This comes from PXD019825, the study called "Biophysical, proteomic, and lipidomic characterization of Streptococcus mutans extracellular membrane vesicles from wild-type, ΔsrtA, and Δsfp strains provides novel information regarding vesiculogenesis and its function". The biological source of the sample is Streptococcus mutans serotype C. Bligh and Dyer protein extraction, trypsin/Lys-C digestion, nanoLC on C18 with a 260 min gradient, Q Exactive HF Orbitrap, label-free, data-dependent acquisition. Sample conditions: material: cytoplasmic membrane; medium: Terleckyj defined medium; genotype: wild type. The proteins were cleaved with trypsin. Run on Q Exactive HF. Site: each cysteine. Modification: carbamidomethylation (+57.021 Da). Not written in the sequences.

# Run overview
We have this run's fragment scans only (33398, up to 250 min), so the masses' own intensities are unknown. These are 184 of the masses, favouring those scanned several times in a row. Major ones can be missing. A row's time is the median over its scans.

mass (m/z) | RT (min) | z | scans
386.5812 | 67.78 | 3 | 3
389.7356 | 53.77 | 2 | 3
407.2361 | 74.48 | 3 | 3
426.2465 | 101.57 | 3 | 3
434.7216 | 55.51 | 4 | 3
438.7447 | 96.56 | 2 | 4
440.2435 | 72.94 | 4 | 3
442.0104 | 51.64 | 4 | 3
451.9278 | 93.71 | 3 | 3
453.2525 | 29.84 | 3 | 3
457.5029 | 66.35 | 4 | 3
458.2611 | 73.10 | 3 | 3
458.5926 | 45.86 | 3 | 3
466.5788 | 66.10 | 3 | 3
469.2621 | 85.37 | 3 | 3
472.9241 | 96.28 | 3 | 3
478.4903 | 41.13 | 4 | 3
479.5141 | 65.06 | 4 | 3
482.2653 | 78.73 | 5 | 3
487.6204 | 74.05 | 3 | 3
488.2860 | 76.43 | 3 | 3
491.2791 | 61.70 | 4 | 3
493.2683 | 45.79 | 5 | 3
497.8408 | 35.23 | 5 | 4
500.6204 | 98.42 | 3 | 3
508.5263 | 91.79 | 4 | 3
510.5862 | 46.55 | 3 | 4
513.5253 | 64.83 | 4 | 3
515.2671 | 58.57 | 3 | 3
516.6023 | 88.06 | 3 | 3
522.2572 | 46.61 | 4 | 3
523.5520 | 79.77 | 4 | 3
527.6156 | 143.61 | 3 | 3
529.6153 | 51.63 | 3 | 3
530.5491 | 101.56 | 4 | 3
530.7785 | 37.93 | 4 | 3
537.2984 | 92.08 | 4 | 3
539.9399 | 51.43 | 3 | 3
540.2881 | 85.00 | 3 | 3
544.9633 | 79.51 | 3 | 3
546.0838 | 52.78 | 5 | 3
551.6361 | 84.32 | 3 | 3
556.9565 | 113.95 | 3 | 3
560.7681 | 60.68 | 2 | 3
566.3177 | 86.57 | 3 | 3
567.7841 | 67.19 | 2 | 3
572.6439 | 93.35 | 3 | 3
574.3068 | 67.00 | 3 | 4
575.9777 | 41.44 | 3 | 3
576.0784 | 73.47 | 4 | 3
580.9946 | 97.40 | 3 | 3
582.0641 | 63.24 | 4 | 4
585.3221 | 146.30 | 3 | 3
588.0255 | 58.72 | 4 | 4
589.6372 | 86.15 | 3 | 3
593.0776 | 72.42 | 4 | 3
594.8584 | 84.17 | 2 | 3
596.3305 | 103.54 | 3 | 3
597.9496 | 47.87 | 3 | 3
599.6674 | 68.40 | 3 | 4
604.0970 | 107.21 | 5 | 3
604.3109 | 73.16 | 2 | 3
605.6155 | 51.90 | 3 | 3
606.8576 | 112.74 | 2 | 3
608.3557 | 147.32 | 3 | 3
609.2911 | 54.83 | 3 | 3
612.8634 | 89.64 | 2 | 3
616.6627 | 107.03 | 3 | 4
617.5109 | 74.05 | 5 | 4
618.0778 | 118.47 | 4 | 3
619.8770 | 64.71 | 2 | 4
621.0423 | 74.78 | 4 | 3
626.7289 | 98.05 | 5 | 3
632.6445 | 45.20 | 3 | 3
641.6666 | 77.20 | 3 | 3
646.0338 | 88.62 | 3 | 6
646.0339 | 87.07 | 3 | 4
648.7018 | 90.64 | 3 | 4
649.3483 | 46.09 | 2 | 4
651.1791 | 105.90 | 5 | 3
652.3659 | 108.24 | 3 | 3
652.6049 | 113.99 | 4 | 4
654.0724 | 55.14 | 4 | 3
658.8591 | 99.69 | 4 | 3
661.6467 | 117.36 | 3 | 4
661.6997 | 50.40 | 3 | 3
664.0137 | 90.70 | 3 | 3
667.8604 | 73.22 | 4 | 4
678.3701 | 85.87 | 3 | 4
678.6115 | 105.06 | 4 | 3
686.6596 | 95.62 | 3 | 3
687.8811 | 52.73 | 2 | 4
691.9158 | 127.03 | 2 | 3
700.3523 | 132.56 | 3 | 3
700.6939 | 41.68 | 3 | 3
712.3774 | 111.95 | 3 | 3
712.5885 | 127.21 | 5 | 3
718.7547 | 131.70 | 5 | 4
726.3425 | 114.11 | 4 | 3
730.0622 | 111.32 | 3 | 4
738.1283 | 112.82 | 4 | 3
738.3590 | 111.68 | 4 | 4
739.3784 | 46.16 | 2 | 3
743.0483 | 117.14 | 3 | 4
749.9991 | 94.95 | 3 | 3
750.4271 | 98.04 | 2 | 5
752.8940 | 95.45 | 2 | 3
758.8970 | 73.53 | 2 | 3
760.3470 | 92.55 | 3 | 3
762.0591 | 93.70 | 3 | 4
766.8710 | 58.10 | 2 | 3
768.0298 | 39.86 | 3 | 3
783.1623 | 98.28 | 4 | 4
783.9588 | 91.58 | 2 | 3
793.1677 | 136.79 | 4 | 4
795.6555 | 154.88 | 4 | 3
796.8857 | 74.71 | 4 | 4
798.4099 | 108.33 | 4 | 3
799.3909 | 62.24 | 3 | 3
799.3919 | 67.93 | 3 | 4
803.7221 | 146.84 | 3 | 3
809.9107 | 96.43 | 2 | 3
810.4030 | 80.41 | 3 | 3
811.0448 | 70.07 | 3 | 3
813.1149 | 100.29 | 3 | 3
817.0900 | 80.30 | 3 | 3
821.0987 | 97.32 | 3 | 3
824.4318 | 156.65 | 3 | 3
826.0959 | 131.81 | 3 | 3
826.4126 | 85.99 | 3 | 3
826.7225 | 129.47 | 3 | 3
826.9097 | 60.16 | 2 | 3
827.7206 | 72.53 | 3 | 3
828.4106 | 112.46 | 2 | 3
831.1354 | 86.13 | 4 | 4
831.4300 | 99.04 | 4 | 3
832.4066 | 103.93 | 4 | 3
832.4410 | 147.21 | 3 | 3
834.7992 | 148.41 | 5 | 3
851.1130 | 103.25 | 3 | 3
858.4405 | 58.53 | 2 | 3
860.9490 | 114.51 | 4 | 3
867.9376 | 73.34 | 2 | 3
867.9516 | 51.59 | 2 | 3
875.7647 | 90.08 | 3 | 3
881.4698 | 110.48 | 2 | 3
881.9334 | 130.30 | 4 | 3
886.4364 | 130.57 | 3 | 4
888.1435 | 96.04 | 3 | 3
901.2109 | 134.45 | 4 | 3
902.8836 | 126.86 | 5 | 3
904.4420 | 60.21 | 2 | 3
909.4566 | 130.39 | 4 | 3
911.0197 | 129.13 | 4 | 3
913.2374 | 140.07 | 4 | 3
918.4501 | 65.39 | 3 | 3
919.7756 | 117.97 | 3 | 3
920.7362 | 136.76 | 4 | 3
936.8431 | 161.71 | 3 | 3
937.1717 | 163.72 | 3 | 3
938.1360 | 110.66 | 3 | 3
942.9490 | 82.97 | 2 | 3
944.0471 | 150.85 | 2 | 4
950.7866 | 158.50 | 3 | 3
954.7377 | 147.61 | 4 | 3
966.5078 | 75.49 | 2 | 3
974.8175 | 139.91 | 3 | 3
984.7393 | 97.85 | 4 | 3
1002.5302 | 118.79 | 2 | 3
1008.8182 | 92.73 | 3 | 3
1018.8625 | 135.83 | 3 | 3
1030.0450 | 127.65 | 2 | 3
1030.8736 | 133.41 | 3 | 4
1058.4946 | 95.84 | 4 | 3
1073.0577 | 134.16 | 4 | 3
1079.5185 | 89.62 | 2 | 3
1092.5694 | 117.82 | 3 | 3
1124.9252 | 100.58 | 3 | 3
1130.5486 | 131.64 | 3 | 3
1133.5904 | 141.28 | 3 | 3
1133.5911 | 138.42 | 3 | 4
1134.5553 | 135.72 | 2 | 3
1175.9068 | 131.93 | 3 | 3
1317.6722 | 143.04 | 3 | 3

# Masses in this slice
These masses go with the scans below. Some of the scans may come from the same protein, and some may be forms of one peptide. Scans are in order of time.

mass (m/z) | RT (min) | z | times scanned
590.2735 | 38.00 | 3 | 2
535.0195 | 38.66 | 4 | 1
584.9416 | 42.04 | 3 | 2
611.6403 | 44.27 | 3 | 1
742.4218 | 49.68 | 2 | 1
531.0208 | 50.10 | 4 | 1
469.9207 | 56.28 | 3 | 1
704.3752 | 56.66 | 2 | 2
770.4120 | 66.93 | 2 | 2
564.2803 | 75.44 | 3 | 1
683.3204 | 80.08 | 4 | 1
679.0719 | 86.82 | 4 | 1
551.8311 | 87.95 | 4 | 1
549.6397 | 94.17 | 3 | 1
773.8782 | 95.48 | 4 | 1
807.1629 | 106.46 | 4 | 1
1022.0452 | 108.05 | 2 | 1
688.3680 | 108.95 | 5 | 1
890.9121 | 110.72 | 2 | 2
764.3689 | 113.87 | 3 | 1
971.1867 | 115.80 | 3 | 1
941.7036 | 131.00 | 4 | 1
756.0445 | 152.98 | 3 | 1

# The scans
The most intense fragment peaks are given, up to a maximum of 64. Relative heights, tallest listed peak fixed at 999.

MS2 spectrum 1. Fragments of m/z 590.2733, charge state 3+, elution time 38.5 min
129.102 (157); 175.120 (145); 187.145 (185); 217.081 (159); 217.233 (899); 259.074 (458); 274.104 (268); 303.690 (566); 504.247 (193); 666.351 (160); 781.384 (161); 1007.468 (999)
Explained peaks: y1 +R (175.12); y5 (666.35); y6 +D (781.38); y8 +PE (1007.47); y8^2 (504.25); b2-H2O (259.07); int. SE (217.08); int. SEG (274.10)
Rank 1: EM[+15.9949]VSEGLPEDEAYKR
Confidence in the match: 0.90
Also possible: -
Protein: Malolactic enzyme (IGS65_008360, A0AAX1K1Q5)

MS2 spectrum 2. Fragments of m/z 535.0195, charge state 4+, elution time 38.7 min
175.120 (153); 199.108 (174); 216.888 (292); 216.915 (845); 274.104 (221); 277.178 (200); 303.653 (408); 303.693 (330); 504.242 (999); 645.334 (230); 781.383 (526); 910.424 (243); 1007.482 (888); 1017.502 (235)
Against scan 1, this peptide measures about 368.25 Da heavier. Recurring here: scan 1's y1, y6, y8 and y8^2.
Explained peaks: y1 +R (175.12); y6 (781.38); y7 +E (910.42); y8 +P (1007.48); y8^2 (504.24); b5 (645.33); b9 (1017.50); int. SEG (274.10)
Rank 1: VLREM[+15.9949]VSEGLPEDEAYKR
Confidence in the match: 0.90
Also possible: -
Protein: Malolactic enzyme (IGS65_008360, A0AAX1K1Q5)

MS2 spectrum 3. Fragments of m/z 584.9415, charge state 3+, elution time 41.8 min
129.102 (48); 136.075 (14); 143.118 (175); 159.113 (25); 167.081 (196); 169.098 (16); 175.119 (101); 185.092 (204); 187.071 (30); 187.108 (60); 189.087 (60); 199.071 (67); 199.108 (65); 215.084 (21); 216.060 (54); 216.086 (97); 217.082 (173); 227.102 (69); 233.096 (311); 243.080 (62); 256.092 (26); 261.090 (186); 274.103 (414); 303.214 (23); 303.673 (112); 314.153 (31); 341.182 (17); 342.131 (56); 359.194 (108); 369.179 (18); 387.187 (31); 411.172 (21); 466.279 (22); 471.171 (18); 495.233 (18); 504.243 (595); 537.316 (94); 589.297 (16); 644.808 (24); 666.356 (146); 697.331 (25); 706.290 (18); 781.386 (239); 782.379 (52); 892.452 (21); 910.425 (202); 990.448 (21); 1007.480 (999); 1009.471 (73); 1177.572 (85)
Relative to scan 1, the neutral mass is about 16.00 Da lighter. Shared peaks include scan 1's y1, y5, y6, y8 and y8^2.
Explained peaks: y1 +R (175.12); y2 +K (303.21); y3 +Y (466.28); y4 +A (537.32); y5 +E (666.36); y6 +D (781.39); y7 +E (910.43); y8 +P (1007.48); y8^2 (504.24); y10 +GL (1177.57); y10^2 (589.30); y12^2 +SE (697.33); b2 +EM (261.09); y8-NH3 (990.45); y8-H2O^2 (495.23); y11-H2O^2 (644.81); b2-H2O (243.08); a2 (233.10); int. VS-CO (159.11); int. VS-H2O (169.10); int. EG (187.07); int. VS (187.11); int. SE-CO (189.09); int. SE-H2O (199.07); int. PE-CO (199.11); int. SE (217.08); int. PE (227.10); int. SEG-H2O (256.09); int. SEG (274.10); int. PED (342.13); int. SEGL (387.19); int. PEDE (471.17); imm(Y) (136.08)
Rank 1: EMVSEGLPEDEAYKR
Confidence in the match: 0.99
Also possible: -
Protein: Malolactic enzyme (IGS65_008360, A0AAX1K1Q5)

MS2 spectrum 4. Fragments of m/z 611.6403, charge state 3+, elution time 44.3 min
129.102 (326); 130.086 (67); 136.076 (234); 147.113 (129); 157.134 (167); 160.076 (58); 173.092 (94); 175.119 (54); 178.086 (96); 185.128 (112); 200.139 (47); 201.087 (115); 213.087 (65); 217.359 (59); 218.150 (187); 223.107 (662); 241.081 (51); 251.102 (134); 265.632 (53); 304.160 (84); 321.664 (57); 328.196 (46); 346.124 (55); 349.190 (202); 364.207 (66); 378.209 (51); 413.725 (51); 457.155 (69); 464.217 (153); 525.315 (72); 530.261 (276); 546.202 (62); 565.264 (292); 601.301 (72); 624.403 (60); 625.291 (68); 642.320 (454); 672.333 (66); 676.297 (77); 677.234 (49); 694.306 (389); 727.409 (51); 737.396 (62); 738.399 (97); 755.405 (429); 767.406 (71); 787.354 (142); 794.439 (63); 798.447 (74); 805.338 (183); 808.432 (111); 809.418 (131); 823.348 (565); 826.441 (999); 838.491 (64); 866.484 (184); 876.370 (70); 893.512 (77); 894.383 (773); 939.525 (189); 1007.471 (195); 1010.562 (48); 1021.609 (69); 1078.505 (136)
Explained peaks: y1 +K (147.11); y2 +A (218.15); y3 +M (349.19); y4 +D (464.22); y5 +T (565.26); y6 +E (694.31); y7 +E (823.35); y8 +A (894.38); y9 +L (1007.47); y10 +A (1078.51); b2 +KA (200.14); b3 +Q (328.20); b6 +EQG (642.32); b6^2 (321.66); b7 +L (755.41); b7^2 (378.21); b8 +A (826.44); b8^2 (413.73); b9 +L (939.53); b10 +A (1010.56); y1-H2O (129.10); y1-NH3 (130.09); y6-H2O (676.30); y7-H2O (805.34); y8-H2O (876.37); b6-NH3 (625.29); b7-H2O (737.40); b8-H2O (808.43); b8-NH3 (809.42); a7 (727.41); a8 (798.45); int. LA-CO (157.13); int. AE-CO (173.09); int. LA (185.13); int. AE (201.09); int. ETD (346.12)
Rank 1: KAQEQGLALAEETDMAK
Confidence in the match: 0.99
Also possible: -
Protein: Malolactic enzyme (IGS65_008360, A0AAX1K1Q5)
Probable co-eluting peptide: RLPSAVNQPKDYSSIDAAPEER/4 at m/z 611.56, with y1 (175.12); y2 (304.16); b5 (525.32); y6 (672.33); y7 (787.35); b8 (866.48)

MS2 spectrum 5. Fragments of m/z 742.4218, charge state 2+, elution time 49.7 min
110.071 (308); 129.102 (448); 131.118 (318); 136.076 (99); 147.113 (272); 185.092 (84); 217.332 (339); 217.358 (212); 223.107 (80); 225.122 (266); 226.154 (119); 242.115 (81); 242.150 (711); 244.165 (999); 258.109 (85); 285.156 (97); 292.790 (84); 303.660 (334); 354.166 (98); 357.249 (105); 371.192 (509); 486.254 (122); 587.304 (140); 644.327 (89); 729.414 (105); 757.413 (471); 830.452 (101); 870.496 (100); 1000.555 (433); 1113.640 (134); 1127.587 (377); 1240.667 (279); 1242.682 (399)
Explained peaks: y1 +K (147.11); y2 +P (244.17); y3 +I (357.25); y6 +KED (729.41); y7 +T (830.45); y9 +GL (1000.56); y10 +L (1113.64); y11 +E (1242.68); b2 +LQ (242.15); b3 +E (371.19); b10 (1127.59); b11 +I (1240.67); y1-H2O (129.10); y2-H2O (226.15); b2-NH3 (225.12); b3-NH3 (354.17); int. QE (258.11); int. KEDI (486.25)
Rank 1: LQELGLTKEDIPK
Confidence in the match: 0.99
Also possible: -
Protein: Glycerol dehydrogenase (IGS65_001785, A0AAX1K409)

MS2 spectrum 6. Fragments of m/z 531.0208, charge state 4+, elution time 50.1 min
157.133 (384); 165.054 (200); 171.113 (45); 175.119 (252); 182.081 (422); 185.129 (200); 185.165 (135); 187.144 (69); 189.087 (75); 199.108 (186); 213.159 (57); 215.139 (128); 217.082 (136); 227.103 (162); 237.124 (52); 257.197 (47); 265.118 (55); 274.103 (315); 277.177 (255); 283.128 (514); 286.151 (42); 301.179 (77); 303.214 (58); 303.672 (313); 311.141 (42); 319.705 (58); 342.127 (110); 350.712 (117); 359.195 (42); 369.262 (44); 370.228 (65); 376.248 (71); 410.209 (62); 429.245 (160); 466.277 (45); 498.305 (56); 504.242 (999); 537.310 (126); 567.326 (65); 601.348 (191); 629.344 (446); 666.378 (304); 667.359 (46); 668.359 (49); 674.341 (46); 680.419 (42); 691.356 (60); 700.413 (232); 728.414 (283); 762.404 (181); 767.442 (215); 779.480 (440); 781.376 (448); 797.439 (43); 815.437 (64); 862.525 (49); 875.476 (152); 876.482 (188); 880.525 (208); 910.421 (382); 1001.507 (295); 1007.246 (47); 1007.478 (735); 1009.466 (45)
Relative to scan 2, the neutral mass is about 15.99 Da lighter. Recurring here: scan 2's y1, y6, y7, y8 and y8^2. Shifted by that mass: scan 2's b5 to 629.34, b9 to 1001.51.
Explained peaks: y1 +R (175.12); y2 +K (303.21); y3 +Y (466.28); y4 +A (537.31); y6 +DE (781.38); y7 +E (910.42); y8 +P (1007.48); y8^2 (504.24); b2 +VL (213.16); b3 +R (369.26); b4 +E (498.31); b5 +M (629.34); b6 +V (728.41); b7 +S (815.44); b9 +EG (1001.51); b7-H2O (797.44); a2 (185.17); a5 (601.35); a6 (700.41); int. SEG (274.10); int. PED (342.13)
Rank 1: VLREMVSEGLPEDEAYKR
Confidence in the match: 0.99
Also possible: -
Protein: Malolactic enzyme (IGS65_008360, A0AAX1K1Q5)

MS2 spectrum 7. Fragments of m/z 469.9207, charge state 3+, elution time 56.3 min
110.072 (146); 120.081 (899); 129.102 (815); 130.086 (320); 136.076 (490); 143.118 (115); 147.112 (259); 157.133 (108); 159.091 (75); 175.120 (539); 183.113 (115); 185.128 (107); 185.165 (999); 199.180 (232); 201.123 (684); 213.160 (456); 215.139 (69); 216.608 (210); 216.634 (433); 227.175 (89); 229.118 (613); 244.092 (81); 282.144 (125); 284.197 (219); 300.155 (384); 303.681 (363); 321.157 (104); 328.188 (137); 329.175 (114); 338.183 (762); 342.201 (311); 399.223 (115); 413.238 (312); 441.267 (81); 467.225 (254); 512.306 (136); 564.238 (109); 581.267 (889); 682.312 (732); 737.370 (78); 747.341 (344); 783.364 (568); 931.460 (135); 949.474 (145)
Explained peaks: y1 +R (175.12); y2 +Y (338.18); y3 +E (467.23); y4 +N (581.27); y5 +T (682.31); y6 +T (783.36); b2 +IV (213.16); b3 +E (342.20); b4 +V (441.27); b5 +A (512.31); y2-NH3 (321.16); y4-NH3 (564.24); y8-H2O (949.47); a2 (185.17); int. AL-CO (157.13); int. AL (185.13); int. VE-CO (201.12); int. LT (215.14); int. VE (229.12); int. NE (244.09); int. EVA-H2O (282.14); int. VAL (284.20); int. EVA (300.16); int. VEV (328.19); int. VEVA (399.22); int. EVAL (413.24); imm(Y) (136.08)
Rank 1: IVEVALTTNEYR
Confidence in the match: 0.99
Also possible: -
Protein: Glycerol dehydrogenase (IGS65_001785, A0AAX1K409)

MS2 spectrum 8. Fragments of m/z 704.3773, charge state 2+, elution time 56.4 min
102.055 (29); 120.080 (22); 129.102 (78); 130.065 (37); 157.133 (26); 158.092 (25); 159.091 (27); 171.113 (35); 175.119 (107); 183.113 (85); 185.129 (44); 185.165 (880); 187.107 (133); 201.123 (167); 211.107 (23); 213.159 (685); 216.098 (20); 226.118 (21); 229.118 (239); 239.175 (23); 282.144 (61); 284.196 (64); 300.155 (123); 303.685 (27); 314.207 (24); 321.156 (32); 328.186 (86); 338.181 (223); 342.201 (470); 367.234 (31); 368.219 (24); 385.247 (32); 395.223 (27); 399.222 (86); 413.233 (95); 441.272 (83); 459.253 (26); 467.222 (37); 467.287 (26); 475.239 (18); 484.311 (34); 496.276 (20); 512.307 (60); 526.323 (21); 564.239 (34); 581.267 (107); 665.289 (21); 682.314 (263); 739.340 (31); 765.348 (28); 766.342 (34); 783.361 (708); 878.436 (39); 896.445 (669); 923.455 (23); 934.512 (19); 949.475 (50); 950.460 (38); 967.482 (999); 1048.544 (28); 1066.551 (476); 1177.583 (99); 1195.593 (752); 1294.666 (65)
The same neutral mass as scan 7, at another charge and at about the same time. Shared peaks include scan 7's b4, b5, y1, y2, y3, y4, y5 and y6.
Explained peaks: y1 +R (175.12); y2 +Y (338.18); y3 +E (467.22); y4 +N (581.27); y5 +T (682.31); y6 +T (783.36); y7 +L (896.45); y8 +A (967.48); y9 +V (1066.55); y10 +E (1195.59); y11 +V (1294.67); b2 +IV (213.16); b3 +E (342.20); b4 +V (441.27); b5 +A (512.31); y1-NH3 (158.09); y2-NH3 (321.16); y4-NH3 (564.24); y5-NH3 (665.29); y6-H2O (765.35); y6-NH3 (766.34); y7-H2O (878.44); y8-H2O (949.48); y8-NH3 (950.46); y8-H2O^2 (475.24); y9-H2O (1048.54); y10-H2O (1177.58); a2 (185.17); a3 (314.21); a5 (484.31); int. AL-CO (157.13); int. VA (171.11); int. AL (185.13); int. VE-CO (201.12); int. VE-H2O (211.11); int. TN (216.10); int. VE (229.12); int. EVA-H2O (282.14); int. VAL (284.20); int. EVA (300.16); int. VEV (328.19); int. VALT (385.25); int. VEVA (399.22); imm(E) (102.06)
Rank 1: IVEVALTTNEYR
Confidence in the match: 0.99
Also possible: -
Protein: Glycerol dehydrogenase (IGS65_001785, A0AAX1K409)

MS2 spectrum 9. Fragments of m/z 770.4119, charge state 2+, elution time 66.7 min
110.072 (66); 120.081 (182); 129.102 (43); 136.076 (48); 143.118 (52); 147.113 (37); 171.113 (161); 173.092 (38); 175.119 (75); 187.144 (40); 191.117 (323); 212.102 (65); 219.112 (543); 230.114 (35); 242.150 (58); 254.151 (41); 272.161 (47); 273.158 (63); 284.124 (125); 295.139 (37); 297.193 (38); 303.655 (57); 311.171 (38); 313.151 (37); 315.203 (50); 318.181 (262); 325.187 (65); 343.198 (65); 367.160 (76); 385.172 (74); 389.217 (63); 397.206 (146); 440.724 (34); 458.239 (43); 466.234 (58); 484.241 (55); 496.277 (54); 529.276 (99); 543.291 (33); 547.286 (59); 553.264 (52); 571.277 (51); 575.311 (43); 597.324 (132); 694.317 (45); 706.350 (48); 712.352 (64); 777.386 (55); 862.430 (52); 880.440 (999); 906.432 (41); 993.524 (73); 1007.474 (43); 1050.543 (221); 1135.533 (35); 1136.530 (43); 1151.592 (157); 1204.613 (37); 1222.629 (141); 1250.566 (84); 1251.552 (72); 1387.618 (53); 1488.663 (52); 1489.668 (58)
Explained peaks: y1 +K (147.11); y3 +SY (397.21); y4 +V (496.28); y5 +T (597.32); y6 +D (712.35); y8 +PA (880.44); y8^2 (440.72); y9 +I (993.52); y10 +G (1050.54); y11 +T (1151.59); y12 +A (1222.63); b2 +AF (219.11); b3 +V (318.18); b4 +A (389.22); b6 +TG (547.29); y1-H2O (129.10); y8-H2O (862.43); y12-H2O (1204.61); b6-H2O (529.28); a2 (191.12); int. AT (173.09); int. ATG-H2O (212.10); int. ATG (230.11); int. VAT-H2O (254.15); int. VAT (272.16); int. PAD (284.12); int. PADT (385.17); int. PADTV (484.24); imm(F) (120.08); imm(Y) (136.08)
Rank 1: AFVATGIPADTVSYK
Confidence in the match: 0.90
Also possible: -
Protein: Malolactic enzyme (IGS65_008360, A0AAX1K1Q5)
Probable co-eluting peptide: IGATTIYVTHDQTEAMTLADR/3 at m/z 769.72, with b2 (171.11); y1 (175.12); b3 (242.15); b4 (343.20); y5 (575.31); y6 (706.35); y7 (777.39); y8 (906.43); y10 (1135.53); y11 (1250.57); y12 (1387.62); y13 (1488.66)

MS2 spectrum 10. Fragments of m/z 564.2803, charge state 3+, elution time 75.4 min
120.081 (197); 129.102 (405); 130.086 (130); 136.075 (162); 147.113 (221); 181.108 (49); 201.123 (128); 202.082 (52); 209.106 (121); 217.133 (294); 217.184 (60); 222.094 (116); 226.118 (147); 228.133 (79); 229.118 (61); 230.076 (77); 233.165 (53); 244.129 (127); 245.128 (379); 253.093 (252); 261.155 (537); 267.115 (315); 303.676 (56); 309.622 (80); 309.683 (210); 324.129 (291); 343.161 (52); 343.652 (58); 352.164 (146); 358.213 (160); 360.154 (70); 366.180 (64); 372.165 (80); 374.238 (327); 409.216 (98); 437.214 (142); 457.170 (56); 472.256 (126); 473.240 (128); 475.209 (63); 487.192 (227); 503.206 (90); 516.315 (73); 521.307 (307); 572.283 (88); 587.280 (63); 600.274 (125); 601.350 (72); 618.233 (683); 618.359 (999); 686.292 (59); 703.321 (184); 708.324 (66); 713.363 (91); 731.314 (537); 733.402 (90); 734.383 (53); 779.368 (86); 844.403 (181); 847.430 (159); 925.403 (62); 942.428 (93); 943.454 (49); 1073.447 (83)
Explained peaks: y1 +K (147.11); y2 +N (261.16); y3 +L (374.24); y4 +F (521.31); y5 +P (618.36); y5^2 (309.68); y7 +ND (847.43); b4 (503.21); b5 +D (618.23); b5^2 (309.62); b6 +I (731.31); b7 +L (844.40); y1-H2O (129.10); y1-NH3 (130.09); y2-NH3 (244.13); a2 (267.12); a4 (475.21); a6 (703.32); int. DI-CO (201.12); int. ND-CO (202.08); int. PF-CO (217.13); int. LN (228.13); int. DI (229.12); int. ND (230.08); int. PF (245.13); int. HD (253.09); int. AHD (324.13); int. LND (343.16); int. PFL (358.21); int. DPF (360.15); int. YAH (372.17); int. AHDI (437.21); int. PFLN (472.26); int. DPFL (473.24); int. YAHD (487.19); imm(F) (120.08); imm(Y) (136.08)
Rank 1: MYAHDILNDPFLNK
Confidence in the match: 0.99
Also possible: -
Protein: Malolactic enzyme (IGS65_008360, A0AAX1K1Q5)

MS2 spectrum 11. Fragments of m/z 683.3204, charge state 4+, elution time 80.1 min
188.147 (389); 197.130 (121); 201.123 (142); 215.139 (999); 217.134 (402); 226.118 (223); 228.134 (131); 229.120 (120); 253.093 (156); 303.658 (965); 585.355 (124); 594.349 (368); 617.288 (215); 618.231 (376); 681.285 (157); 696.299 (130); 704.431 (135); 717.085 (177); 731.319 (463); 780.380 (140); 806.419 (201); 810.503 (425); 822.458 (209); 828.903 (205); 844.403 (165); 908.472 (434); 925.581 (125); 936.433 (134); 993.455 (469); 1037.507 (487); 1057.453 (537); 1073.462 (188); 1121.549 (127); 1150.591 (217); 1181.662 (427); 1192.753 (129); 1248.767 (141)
Explained peaks: y5 (681.29); y9 (1057.45); y13^2 (780.38); y14^2 +P (828.90); b5 (618.23); b6 +I (731.32); b7 +L (844.40); b9 +ND (1073.46); y5-CH4SO (617.29); y8-CH4SO (936.43); y9-CH4SO (993.46); y10-CH4SO (1121.55)
Rank 1: MYAHDILNDPFLNKGTAFTM[+15.9949]EER at M+1
Confidence in the match: 0.80
Also possible: MYAHDILN[+0.9840]DPFLNKGTAFTM[+15.9949]EER (0.05)
The extra dalton could be deamidation or an isotope peak.
Protein: Malolactic enzyme (IGS65_008360, A0AAX1K1Q5)

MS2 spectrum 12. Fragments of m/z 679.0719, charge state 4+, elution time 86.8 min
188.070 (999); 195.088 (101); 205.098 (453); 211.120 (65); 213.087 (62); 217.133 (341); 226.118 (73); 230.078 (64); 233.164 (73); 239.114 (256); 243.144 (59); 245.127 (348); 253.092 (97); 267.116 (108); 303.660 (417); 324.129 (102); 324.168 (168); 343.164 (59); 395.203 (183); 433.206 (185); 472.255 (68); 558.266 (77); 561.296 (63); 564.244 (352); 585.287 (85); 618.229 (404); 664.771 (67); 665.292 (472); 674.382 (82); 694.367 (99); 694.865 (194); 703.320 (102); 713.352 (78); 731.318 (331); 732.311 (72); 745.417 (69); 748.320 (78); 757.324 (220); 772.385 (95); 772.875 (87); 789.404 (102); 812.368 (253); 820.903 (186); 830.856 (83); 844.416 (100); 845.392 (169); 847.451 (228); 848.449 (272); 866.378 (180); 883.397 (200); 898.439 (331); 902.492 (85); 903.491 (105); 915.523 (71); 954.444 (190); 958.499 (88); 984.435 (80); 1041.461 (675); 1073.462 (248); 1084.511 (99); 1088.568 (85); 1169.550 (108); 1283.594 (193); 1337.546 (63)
Relative to scan 10, this peptide measures about 1022.44 Da heavier. The peaks in common include scan 10's b5, b6 and b7. Moved by the same mass, divided by the ion's charge: that scan's y1 to 1169.55 (y10 here), y2 to 1283.59 (y11 here), y5^2 to 820.90 (y14^2 here).
Explained peaks: y3 +EER (433.21); y4 +M (564.24); y5 +T (665.29); y6 +F (812.37); y7 +A (883.40); y8 +T (984.44); y9 +G (1041.46); y10 +K (1169.55); y10^2 (585.29); y11 +N (1283.59); y13^2 +FL (772.39); y14^2 +P (820.90); b5 (618.23); b6 +I (731.32); b7 +L (844.42); b9 +ND (1073.46); b13^2 (772.88); b14^3 +K (558.27); y7-NH3 (866.38); a2 (267.12); a6 (703.32); int. AHD (324.13); int. PFLN (472.26)
Rank 1: MYAHDILNDPFLNKGTAFTMEER
Confidence in the match: 0.99
Also possible: -
Protein: Malolactic enzyme (IGS65_008360, A0AAX1K1Q5)

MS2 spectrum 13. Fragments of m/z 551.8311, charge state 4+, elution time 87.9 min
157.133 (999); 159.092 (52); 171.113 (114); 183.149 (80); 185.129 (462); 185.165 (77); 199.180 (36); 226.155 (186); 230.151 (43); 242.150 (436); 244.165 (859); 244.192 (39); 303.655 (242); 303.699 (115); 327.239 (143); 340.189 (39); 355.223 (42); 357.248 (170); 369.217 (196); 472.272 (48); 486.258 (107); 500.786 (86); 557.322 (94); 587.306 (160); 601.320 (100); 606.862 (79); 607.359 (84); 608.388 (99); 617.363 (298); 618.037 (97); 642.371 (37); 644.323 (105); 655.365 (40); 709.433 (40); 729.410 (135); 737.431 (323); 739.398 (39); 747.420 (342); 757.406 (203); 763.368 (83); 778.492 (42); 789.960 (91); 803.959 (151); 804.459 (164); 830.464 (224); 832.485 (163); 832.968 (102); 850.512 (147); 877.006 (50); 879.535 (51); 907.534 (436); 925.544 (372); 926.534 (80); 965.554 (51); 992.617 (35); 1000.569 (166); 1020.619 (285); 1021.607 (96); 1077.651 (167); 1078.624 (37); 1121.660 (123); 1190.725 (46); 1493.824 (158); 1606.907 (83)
Against scan 5, the neutral mass is about 720.47 Da heavier. The peaks in common include that scan's y2, y3, y6, y7 and y9.
Explained peaks: y2 +PK (244.17); y3 +I (357.25); y4 +D (472.27); y5 +E (601.32); y6 +K (729.41); y7 +T (830.46); y9 +GL (1000.57); y9^2 (500.79); y10^2 +L (557.32); y15^2 (877.01); y16^2 +P (925.54); y16^3 (617.36); b2 +AL (185.13); b3 +G (242.15); y2-H2O (226.16); y8-NH3 (926.53); a2 (157.13); int. LG (171.11); int. TK (230.15); int. KEDI (486.26); int. PIRLQ (608.39); int. PIRLQE (737.43)
Rank 1: ALGLPIRLQELGLTKEDIPK
Confidence in the match: 0.99
Also possible: -
Protein: Glycerol dehydrogenase (IGS65_001785, A0AAX1K409)

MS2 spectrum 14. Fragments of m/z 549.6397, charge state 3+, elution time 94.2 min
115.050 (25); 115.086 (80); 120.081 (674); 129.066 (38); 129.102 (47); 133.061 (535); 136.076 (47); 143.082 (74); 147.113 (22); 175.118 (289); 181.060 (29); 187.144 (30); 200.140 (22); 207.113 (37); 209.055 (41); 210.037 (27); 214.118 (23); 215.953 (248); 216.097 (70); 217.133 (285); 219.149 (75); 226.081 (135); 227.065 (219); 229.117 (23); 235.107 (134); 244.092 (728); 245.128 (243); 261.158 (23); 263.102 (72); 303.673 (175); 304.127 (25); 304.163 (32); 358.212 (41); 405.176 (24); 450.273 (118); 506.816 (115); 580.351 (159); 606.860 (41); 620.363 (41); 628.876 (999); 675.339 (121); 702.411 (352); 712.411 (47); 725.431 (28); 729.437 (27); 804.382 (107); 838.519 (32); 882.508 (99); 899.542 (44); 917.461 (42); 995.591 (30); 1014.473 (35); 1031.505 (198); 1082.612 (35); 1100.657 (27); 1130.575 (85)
Explained peaks: y1 +R (175.12); y6 (729.44); y8 +GL (899.54); y8^2 (450.27); y9^2 +L (506.82); y10^2 +F (580.35); y11^2 +P (628.88); y12^2 +F (702.41); b2 +DQ (244.09); y6-NH3 (712.41); y8-NH3 (882.51); y9-NH3 (995.59); y11-NH3^2 (620.36); b2-H2O (226.08); b2-NH3 (227.07); a2 (216.10); int. FP-CO (217.13); int. FP (245.13); int. FL (261.16); int. PFL (358.21); imm(F) (120.08)
Rank 1: DQFPFLGLSTPLRR
Confidence in the match: 0.99
Also possible: -
Protein: DNA alkylation repair protein (IGS65_007955, A0AAX1K566)
Probable co-eluting peptide: AAIDFLNSSFVNLENKEER/4 at m/z 549.78, with b2 (143.08); y2 (304.16); y5 (675.34); y6 (804.38); y7 (917.46); y8 (1031.51); y9 (1130.58)

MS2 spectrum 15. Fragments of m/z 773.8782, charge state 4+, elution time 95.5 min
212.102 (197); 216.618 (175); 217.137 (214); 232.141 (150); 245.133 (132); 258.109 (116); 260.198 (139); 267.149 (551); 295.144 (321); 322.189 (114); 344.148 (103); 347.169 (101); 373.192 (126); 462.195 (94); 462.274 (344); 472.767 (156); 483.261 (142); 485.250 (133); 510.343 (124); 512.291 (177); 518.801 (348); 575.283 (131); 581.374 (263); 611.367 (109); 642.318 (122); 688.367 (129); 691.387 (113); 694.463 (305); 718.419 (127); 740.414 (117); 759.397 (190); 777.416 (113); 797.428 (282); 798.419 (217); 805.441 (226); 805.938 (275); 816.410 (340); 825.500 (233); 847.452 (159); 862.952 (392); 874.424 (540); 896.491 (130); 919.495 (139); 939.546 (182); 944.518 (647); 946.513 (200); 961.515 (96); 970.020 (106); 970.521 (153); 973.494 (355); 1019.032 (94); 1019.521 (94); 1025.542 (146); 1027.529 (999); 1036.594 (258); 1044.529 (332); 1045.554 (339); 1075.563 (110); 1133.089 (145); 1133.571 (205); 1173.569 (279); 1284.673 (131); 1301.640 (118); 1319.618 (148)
Explained peaks: y4 (462.27); y6 +QK (718.42); y7 +E (847.45); y8 +P (944.52); y8^2 (472.77); y9 +T (1045.55); b2 +FF (295.14); a2 (267.15)
Rank 1: FFMVDKQGLLFDDM[+15.9949]DDLTPEQKPFAK at M+1
Confidence in the match: 0.40
Also possible: FFM[+15.9949]VDKQGLLFDDMDDLTPEQKPFAK at M+1 (0.20)
Positional isomers that this scan does not fully resolve.
Protein: Malolactic enzyme (IGS65_008360, A0AAX1K1Q5), if the peptide is right

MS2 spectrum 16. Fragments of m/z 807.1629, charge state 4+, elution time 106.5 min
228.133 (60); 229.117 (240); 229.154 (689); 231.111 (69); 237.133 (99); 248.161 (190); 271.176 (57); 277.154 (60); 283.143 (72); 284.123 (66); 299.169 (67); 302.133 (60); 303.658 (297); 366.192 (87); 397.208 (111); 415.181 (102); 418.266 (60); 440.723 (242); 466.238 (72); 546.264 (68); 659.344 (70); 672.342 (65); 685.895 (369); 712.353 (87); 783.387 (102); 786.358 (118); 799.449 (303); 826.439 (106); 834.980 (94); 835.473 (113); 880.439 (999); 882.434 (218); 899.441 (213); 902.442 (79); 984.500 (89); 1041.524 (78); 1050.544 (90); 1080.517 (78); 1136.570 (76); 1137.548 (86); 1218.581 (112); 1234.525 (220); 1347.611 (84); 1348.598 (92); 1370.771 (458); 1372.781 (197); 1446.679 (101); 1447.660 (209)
Relative to scan 9, this peptide measures about 1685.81 Da heavier. The peaks in common include scan 9's y3, y6, y8, y8^2 and y10.
Explained peaks: y3 +SYK (397.21); y5^2 +TV (299.17); y6 +D (712.35); y7 +A (783.39); y8 +P (880.44); y8^2 (440.72); y10 +GI (1050.54); b8 (786.36); b9 +L (899.44); int. PAD (284.12)
Rank 1: LAEASAQDLITWSDGKAFVATGIPADTVSYK
Confidence in the match: 0.90
Also possible: -
Protein: Malolactic enzyme (IGS65_008360, A0AAX1K1Q5)

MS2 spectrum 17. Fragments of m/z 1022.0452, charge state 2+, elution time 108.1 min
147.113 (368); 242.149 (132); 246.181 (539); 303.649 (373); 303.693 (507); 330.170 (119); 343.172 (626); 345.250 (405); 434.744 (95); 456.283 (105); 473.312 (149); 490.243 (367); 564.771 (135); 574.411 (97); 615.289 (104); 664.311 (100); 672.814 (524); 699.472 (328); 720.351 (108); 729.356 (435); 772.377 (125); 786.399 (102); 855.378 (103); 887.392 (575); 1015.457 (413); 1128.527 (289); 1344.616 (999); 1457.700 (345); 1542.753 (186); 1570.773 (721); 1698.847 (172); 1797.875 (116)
Explained peaks: y1 +K (147.11); y2 +V (246.18); y3 +V (345.25); y4 +Q (473.31); y6 +LL (699.47); b3 +RAD (343.17); b4 +F (490.24); b7 +PNA (772.38); b8 +D (887.39); b9 +Q (1015.46); b10 +L (1128.53); b10^2 (564.77); b11^2 +T (615.29); b12 +D (1344.62); b12^2 (672.81); b13 +L (1457.70); b13^2 (729.36); b14 +L (1570.77); b15 +Q (1698.85); y4-NH3 (456.28); b12-NH3^2 (664.31); b13-H2O^2 (720.35); int. QL (242.15)
Rank 1: RADFPNADQLTDLLQVVK
Confidence in the match: 0.99
Also possible: -
Protein: Malolactic enzyme (IGS65_008360, A0AAX1K1Q5)

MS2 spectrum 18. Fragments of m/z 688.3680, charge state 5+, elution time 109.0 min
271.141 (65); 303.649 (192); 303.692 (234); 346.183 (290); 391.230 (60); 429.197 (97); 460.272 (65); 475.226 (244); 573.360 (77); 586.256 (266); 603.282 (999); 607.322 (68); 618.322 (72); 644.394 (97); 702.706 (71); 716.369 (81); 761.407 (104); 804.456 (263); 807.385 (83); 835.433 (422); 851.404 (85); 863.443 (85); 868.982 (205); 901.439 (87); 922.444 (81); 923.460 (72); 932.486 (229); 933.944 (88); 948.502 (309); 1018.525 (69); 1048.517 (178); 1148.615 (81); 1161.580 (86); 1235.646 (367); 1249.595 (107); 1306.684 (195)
Explained peaks: y4 (460.27); y5 +I (573.36); y6 +A (644.39); y7^2 +H (391.23); y11 (1235.65); y11^2 (618.32); y12 +A (1306.68); y14^2 +SK (761.41); y18^2 (932.49)
Rank 1: VIAQAPEKYFWAGIGDGISKAPEVEHAILEAK
Confidence in the match: 0.90
Also possible: -
Protein: Glycerol dehydrogenase (IGS65_001785, A0AAX1K409)

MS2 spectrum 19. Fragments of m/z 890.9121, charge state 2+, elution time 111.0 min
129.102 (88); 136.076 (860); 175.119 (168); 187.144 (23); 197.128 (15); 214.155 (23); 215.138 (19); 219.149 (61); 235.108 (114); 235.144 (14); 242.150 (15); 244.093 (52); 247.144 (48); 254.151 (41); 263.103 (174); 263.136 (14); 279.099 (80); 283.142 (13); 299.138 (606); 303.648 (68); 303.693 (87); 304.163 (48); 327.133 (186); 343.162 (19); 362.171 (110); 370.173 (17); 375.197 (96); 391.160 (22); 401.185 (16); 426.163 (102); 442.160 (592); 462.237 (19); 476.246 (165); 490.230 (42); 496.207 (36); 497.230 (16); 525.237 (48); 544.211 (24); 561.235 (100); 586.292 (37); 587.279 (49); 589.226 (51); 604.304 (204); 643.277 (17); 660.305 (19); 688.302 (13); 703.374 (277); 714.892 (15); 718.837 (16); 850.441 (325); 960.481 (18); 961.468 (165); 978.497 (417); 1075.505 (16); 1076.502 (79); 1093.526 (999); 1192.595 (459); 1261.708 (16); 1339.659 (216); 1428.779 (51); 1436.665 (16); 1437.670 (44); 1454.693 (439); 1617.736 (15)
Explained peaks: y1 +R (175.12); y2 +E (304.16); y3 +A (375.20); y4 +T (476.25); y5 +Q (604.30); y6 +V (703.37); y7 +F (850.44); y8 +Q (978.50); y9 +D (1093.53); y10 +V (1192.60); y11 +F (1339.66); y12 +D (1454.69); y13 +Y (1617.74); b2 +YY (327.13); b3 +D (442.16); b4 +F (589.23); b5 +V (688.30); y5-H2O (586.29); y5-NH3 (587.28); y8-H2O (960.48); y8-NH3 (961.47); y9-H2O (1075.51); y9-NH3 (1076.50); y12-H2O (1436.67); y12-NH3 (1437.67); y12-H2O^2 (718.84); a2 (299.14); a4 (561.24); a5 (660.31); int. FV-CO (219.15); int. DF-CO (235.11); int. DQ (244.09); int. FV (247.14); int. DF (263.10); int. YD (279.10); int. VDQ (343.16); int. DFV (362.17); int. DQF (391.16); int. YDF (426.16); int. FVDQ (490.23); int. YDFV (525.24); imm(Y) (136.08)
Rank 1: YYDFVDQFVQTAER
Confidence in the match: 0.99
Also possible: -
Protein: Malolactic enzyme (IGS65_008360, A0AAX1K1Q5)

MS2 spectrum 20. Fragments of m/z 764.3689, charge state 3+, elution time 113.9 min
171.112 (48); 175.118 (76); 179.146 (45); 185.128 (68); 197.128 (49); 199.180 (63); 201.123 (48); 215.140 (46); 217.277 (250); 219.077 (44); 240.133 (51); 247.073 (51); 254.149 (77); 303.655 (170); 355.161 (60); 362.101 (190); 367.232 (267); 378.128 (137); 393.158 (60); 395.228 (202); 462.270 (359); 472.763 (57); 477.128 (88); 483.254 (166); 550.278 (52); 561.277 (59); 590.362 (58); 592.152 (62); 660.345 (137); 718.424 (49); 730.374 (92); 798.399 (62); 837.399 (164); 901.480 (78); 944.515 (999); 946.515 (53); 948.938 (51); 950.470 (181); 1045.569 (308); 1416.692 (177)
Explained peaks: y4 (462.27); y5 +K (590.36); y6 +Q (718.42); y8 +PE (944.52); y8^2 (472.76); y9 +T (1045.57); y16^2 (948.94); b4 (395.23); y2-NH3 (201.12); a3 (254.15); a4 (367.23); int. GL (171.11); int. LT-H2O (197.13); int. LT (215.14); int. DM (247.07); int. PEQ (355.16); int. DDM (362.10); int. FDD (378.13); int. DDMD (477.13); int. PEQK (483.25)
Rank 1: [-17.0265]-QGLLFDDMDDLTPEQKPFAK
Confidence in the match: 0.90
Also possible: -
Protein: Malolactic enzyme (IGS65_008360, A0AAX1K1Q5)

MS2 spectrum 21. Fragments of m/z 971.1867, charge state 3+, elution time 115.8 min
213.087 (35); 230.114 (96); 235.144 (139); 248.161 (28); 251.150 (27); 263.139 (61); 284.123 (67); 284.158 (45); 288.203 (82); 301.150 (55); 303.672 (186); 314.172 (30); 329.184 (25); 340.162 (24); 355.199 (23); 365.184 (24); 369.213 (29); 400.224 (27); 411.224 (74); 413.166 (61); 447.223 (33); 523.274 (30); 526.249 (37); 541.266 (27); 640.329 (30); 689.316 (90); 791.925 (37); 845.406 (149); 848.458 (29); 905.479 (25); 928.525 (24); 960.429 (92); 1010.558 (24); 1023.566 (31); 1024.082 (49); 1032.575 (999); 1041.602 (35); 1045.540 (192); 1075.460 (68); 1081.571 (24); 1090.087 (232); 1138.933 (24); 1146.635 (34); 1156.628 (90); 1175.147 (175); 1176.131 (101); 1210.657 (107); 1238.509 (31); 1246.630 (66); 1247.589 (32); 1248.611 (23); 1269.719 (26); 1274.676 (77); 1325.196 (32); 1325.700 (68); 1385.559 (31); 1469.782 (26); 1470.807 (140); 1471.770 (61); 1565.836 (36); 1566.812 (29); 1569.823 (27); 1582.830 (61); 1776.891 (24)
Explained peaks: y2 +LR (288.20); y9 (1045.54); y9^2 (523.27); y14 (1582.83); y14^2 (791.93); y15^2 +L (848.46); y19^2 (1032.58); y20^2 +D (1090.09); y21^2 +I (1146.64); y22^2 +G (1175.15); y23^2 +A (1210.66); y25^2 +GA (1274.68); y26^2 +T (1325.20); b2 +VY (263.14); y3-NH3 (400.22); y14-NH3 (1565.84); y19-H2O^2 (1023.57); y19-NH3^2 (1024.08); y20-NH3^2 (1081.57); a2 (235.14); int. DP (213.09); int. TGA (230.11); int. DPA (284.12); int. TGAA (301.15); int. PATV (369.21); y26^2 M+1 (1325.70)
Rank 1: VYTGAAGIDPATVLPLVIDAGTNREELR
Confidence in the match: 0.90
Also possible: -
Protein: Malolactic enzyme (IGS65_008360, A0AAX1K1Q5)

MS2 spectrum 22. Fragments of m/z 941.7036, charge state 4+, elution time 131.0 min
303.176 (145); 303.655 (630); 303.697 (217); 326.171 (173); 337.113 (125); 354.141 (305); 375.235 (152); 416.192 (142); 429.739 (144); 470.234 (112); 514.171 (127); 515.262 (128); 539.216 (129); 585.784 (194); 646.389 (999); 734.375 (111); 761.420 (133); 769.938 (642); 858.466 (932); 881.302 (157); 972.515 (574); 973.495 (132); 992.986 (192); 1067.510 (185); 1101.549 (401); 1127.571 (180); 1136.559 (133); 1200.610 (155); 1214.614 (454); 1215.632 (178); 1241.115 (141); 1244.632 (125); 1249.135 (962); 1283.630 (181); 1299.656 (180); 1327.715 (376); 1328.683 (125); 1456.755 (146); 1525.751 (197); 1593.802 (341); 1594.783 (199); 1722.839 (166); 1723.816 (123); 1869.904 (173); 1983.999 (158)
Explained peaks: y3 +SLR (375.24); y6 +GTI (646.39); y7 +D (761.42); y8 +P (858.47); y8^2 (429.74); y9 +N (972.52); y10 +E (1101.55); y11 +L (1214.61); y12 +I (1327.72); y13 +E (1456.76); y14 +H (1593.80); y15 +E (1722.84); y16 +F (1869.90); y21^2 (1200.61); y22^2 +P (1249.14); y23^2 +T (1299.66); b7 (881.30); b3-H2O (354.14); b4-H2O (514.17); int. PFGN (416.19); int. PFGNV (515.26)
Rank 1: ENQCFSDLTATPFGNVLFEHEILENPDGTISLR
Confidence in the match: 0.99
Also possible: -
Protein: Polyketide cyclase (SMU_440, Q8DVN6)

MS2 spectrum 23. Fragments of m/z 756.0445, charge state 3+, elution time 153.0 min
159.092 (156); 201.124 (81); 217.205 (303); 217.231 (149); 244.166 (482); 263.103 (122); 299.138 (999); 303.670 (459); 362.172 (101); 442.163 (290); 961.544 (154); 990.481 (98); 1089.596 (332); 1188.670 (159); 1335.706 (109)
Against scan 19, the neutral mass is about 485.30 Da heavier. The peaks in common include that scan's b3. Shifted by that mass: that scan's y4 to 961.54 (y8 here), y5 to 1089.60 (y9 here), y6 to 1188.67 (y10 here).
Explained peaks: y2 +PK (244.17); y8 (961.54); y9 +Q (1089.60); y10 +V (1188.67); b3 +YYD (442.16); a2 (299.14); int. DF (263.10); int. DFV (362.17)
Rank 1: YYDFVDQFVQTAERLFPK
Confidence in the match: 0.90
Also possible: -
Protein: Malolactic enzyme (IGS65_008360, A0AAX1K1Q5)

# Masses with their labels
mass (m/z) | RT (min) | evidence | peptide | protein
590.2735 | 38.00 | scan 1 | EM[+15.9949]VSEGLPEDEAYKR | Malolactic enzyme (A0AAX1K1Q5)
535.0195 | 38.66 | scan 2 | VLREM[+15.9949]VSEGLPEDEAYKR | Malolactic enzyme (A0AAX1K1Q5)
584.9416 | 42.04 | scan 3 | EMVSEGLPEDEAYKR | Malolactic enzyme (A0AAX1K1Q5)
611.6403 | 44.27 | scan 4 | KAQEQGLALAEETDMAK | Malolactic enzyme (A0AAX1K1Q5)
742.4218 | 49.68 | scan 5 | LQELGLTKEDIPK | Glycerol dehydrogenase (A0AAX1K409)
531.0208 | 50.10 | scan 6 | VLREMVSEGLPEDEAYKR | Malolactic enzyme (A0AAX1K1Q5)
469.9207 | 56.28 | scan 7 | IVEVALTTNEYR | Glycerol dehydrogenase (A0AAX1K409)
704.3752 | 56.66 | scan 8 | IVEVALTTNEYR | Glycerol dehydrogenase (A0AAX1K409)
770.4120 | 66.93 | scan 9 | AFVATGIPADTVSYK | Malolactic enzyme (A0AAX1K1Q5)
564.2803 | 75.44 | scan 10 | MYAHDILNDPFLNK | Malolactic enzyme (A0AAX1K1Q5)
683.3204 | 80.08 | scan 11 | MYAHDILNDPFLNKGTAFTM[+15.9949]EER at M+1 (uncertain) | Malolactic enzyme (A0AAX1K1Q5)
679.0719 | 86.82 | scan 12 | MYAHDILNDPFLNKGTAFTMEER | Malolactic enzyme (A0AAX1K1Q5)
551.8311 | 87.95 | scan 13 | ALGLPIRLQELGLTKEDIPK | Glycerol dehydrogenase (A0AAX1K409)
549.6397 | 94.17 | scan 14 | DQFPFLGLSTPLRR | DNA alkylation repair protein (A0AAX1K566)
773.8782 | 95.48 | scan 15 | FFMVDKQGLLFDDM[+15.9949]DDLTPEQKPFAK at M+1 (only a guess) | Malolactic enzyme (A0AAX1K1Q5), if the peptide is right
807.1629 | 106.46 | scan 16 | LAEASAQDLITWSDGKAFVATGIPADTVSYK | Malolactic enzyme (A0AAX1K1Q5)
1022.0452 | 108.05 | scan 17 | RADFPNADQLTDLLQVVK | Malolactic enzyme (A0AAX1K1Q5)
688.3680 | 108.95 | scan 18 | VIAQAPEKYFWAGIGDGISKAPEVEHAILEAK | Glycerol dehydrogenase (A0AAX1K409)
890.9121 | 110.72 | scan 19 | YYDFVDQFVQTAER | Malolactic enzyme (A0AAX1K1Q5)
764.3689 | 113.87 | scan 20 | [-17.0265]-QGLLFDDMDDLTPEQKPFAK | Malolactic enzyme (A0AAX1K1Q5)
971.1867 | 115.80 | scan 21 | VYTGAAGIDPATVLPLVIDAGTNREELR | Malolactic enzyme (A0AAX1K1Q5)
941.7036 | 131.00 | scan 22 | ENQCFSDLTATPFGNVLFEHEILENPDGTISLR | Polyketide cyclase (Q8DVN6)
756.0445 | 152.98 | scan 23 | YYDFVDQFVQTAERLFPK | Malolactic enzyme (A0AAX1K1Q5)

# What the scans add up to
- Scans 1, 2, 3, 4, 6, 9, 10, 11, 12, 16, 17, 19, 20, 21 and 23: 12 peptides of Malolactic enzyme (IGS65_008360, A0AAX1K1Q5). These scans cover residues 1-23, 166-193, 211-228, 302-319, 326-345, 347-364, 407-437 and 513-529 of its 540 residues. Scan 15 may belong here too.
- Scans 5, 7, 8, 13 and 18: 4 peptides of Glycerol dehydrogenase (IGS65_001785, A0AAX1K409). These scans cover residues 155-186 and 309-340 of its 363 residues.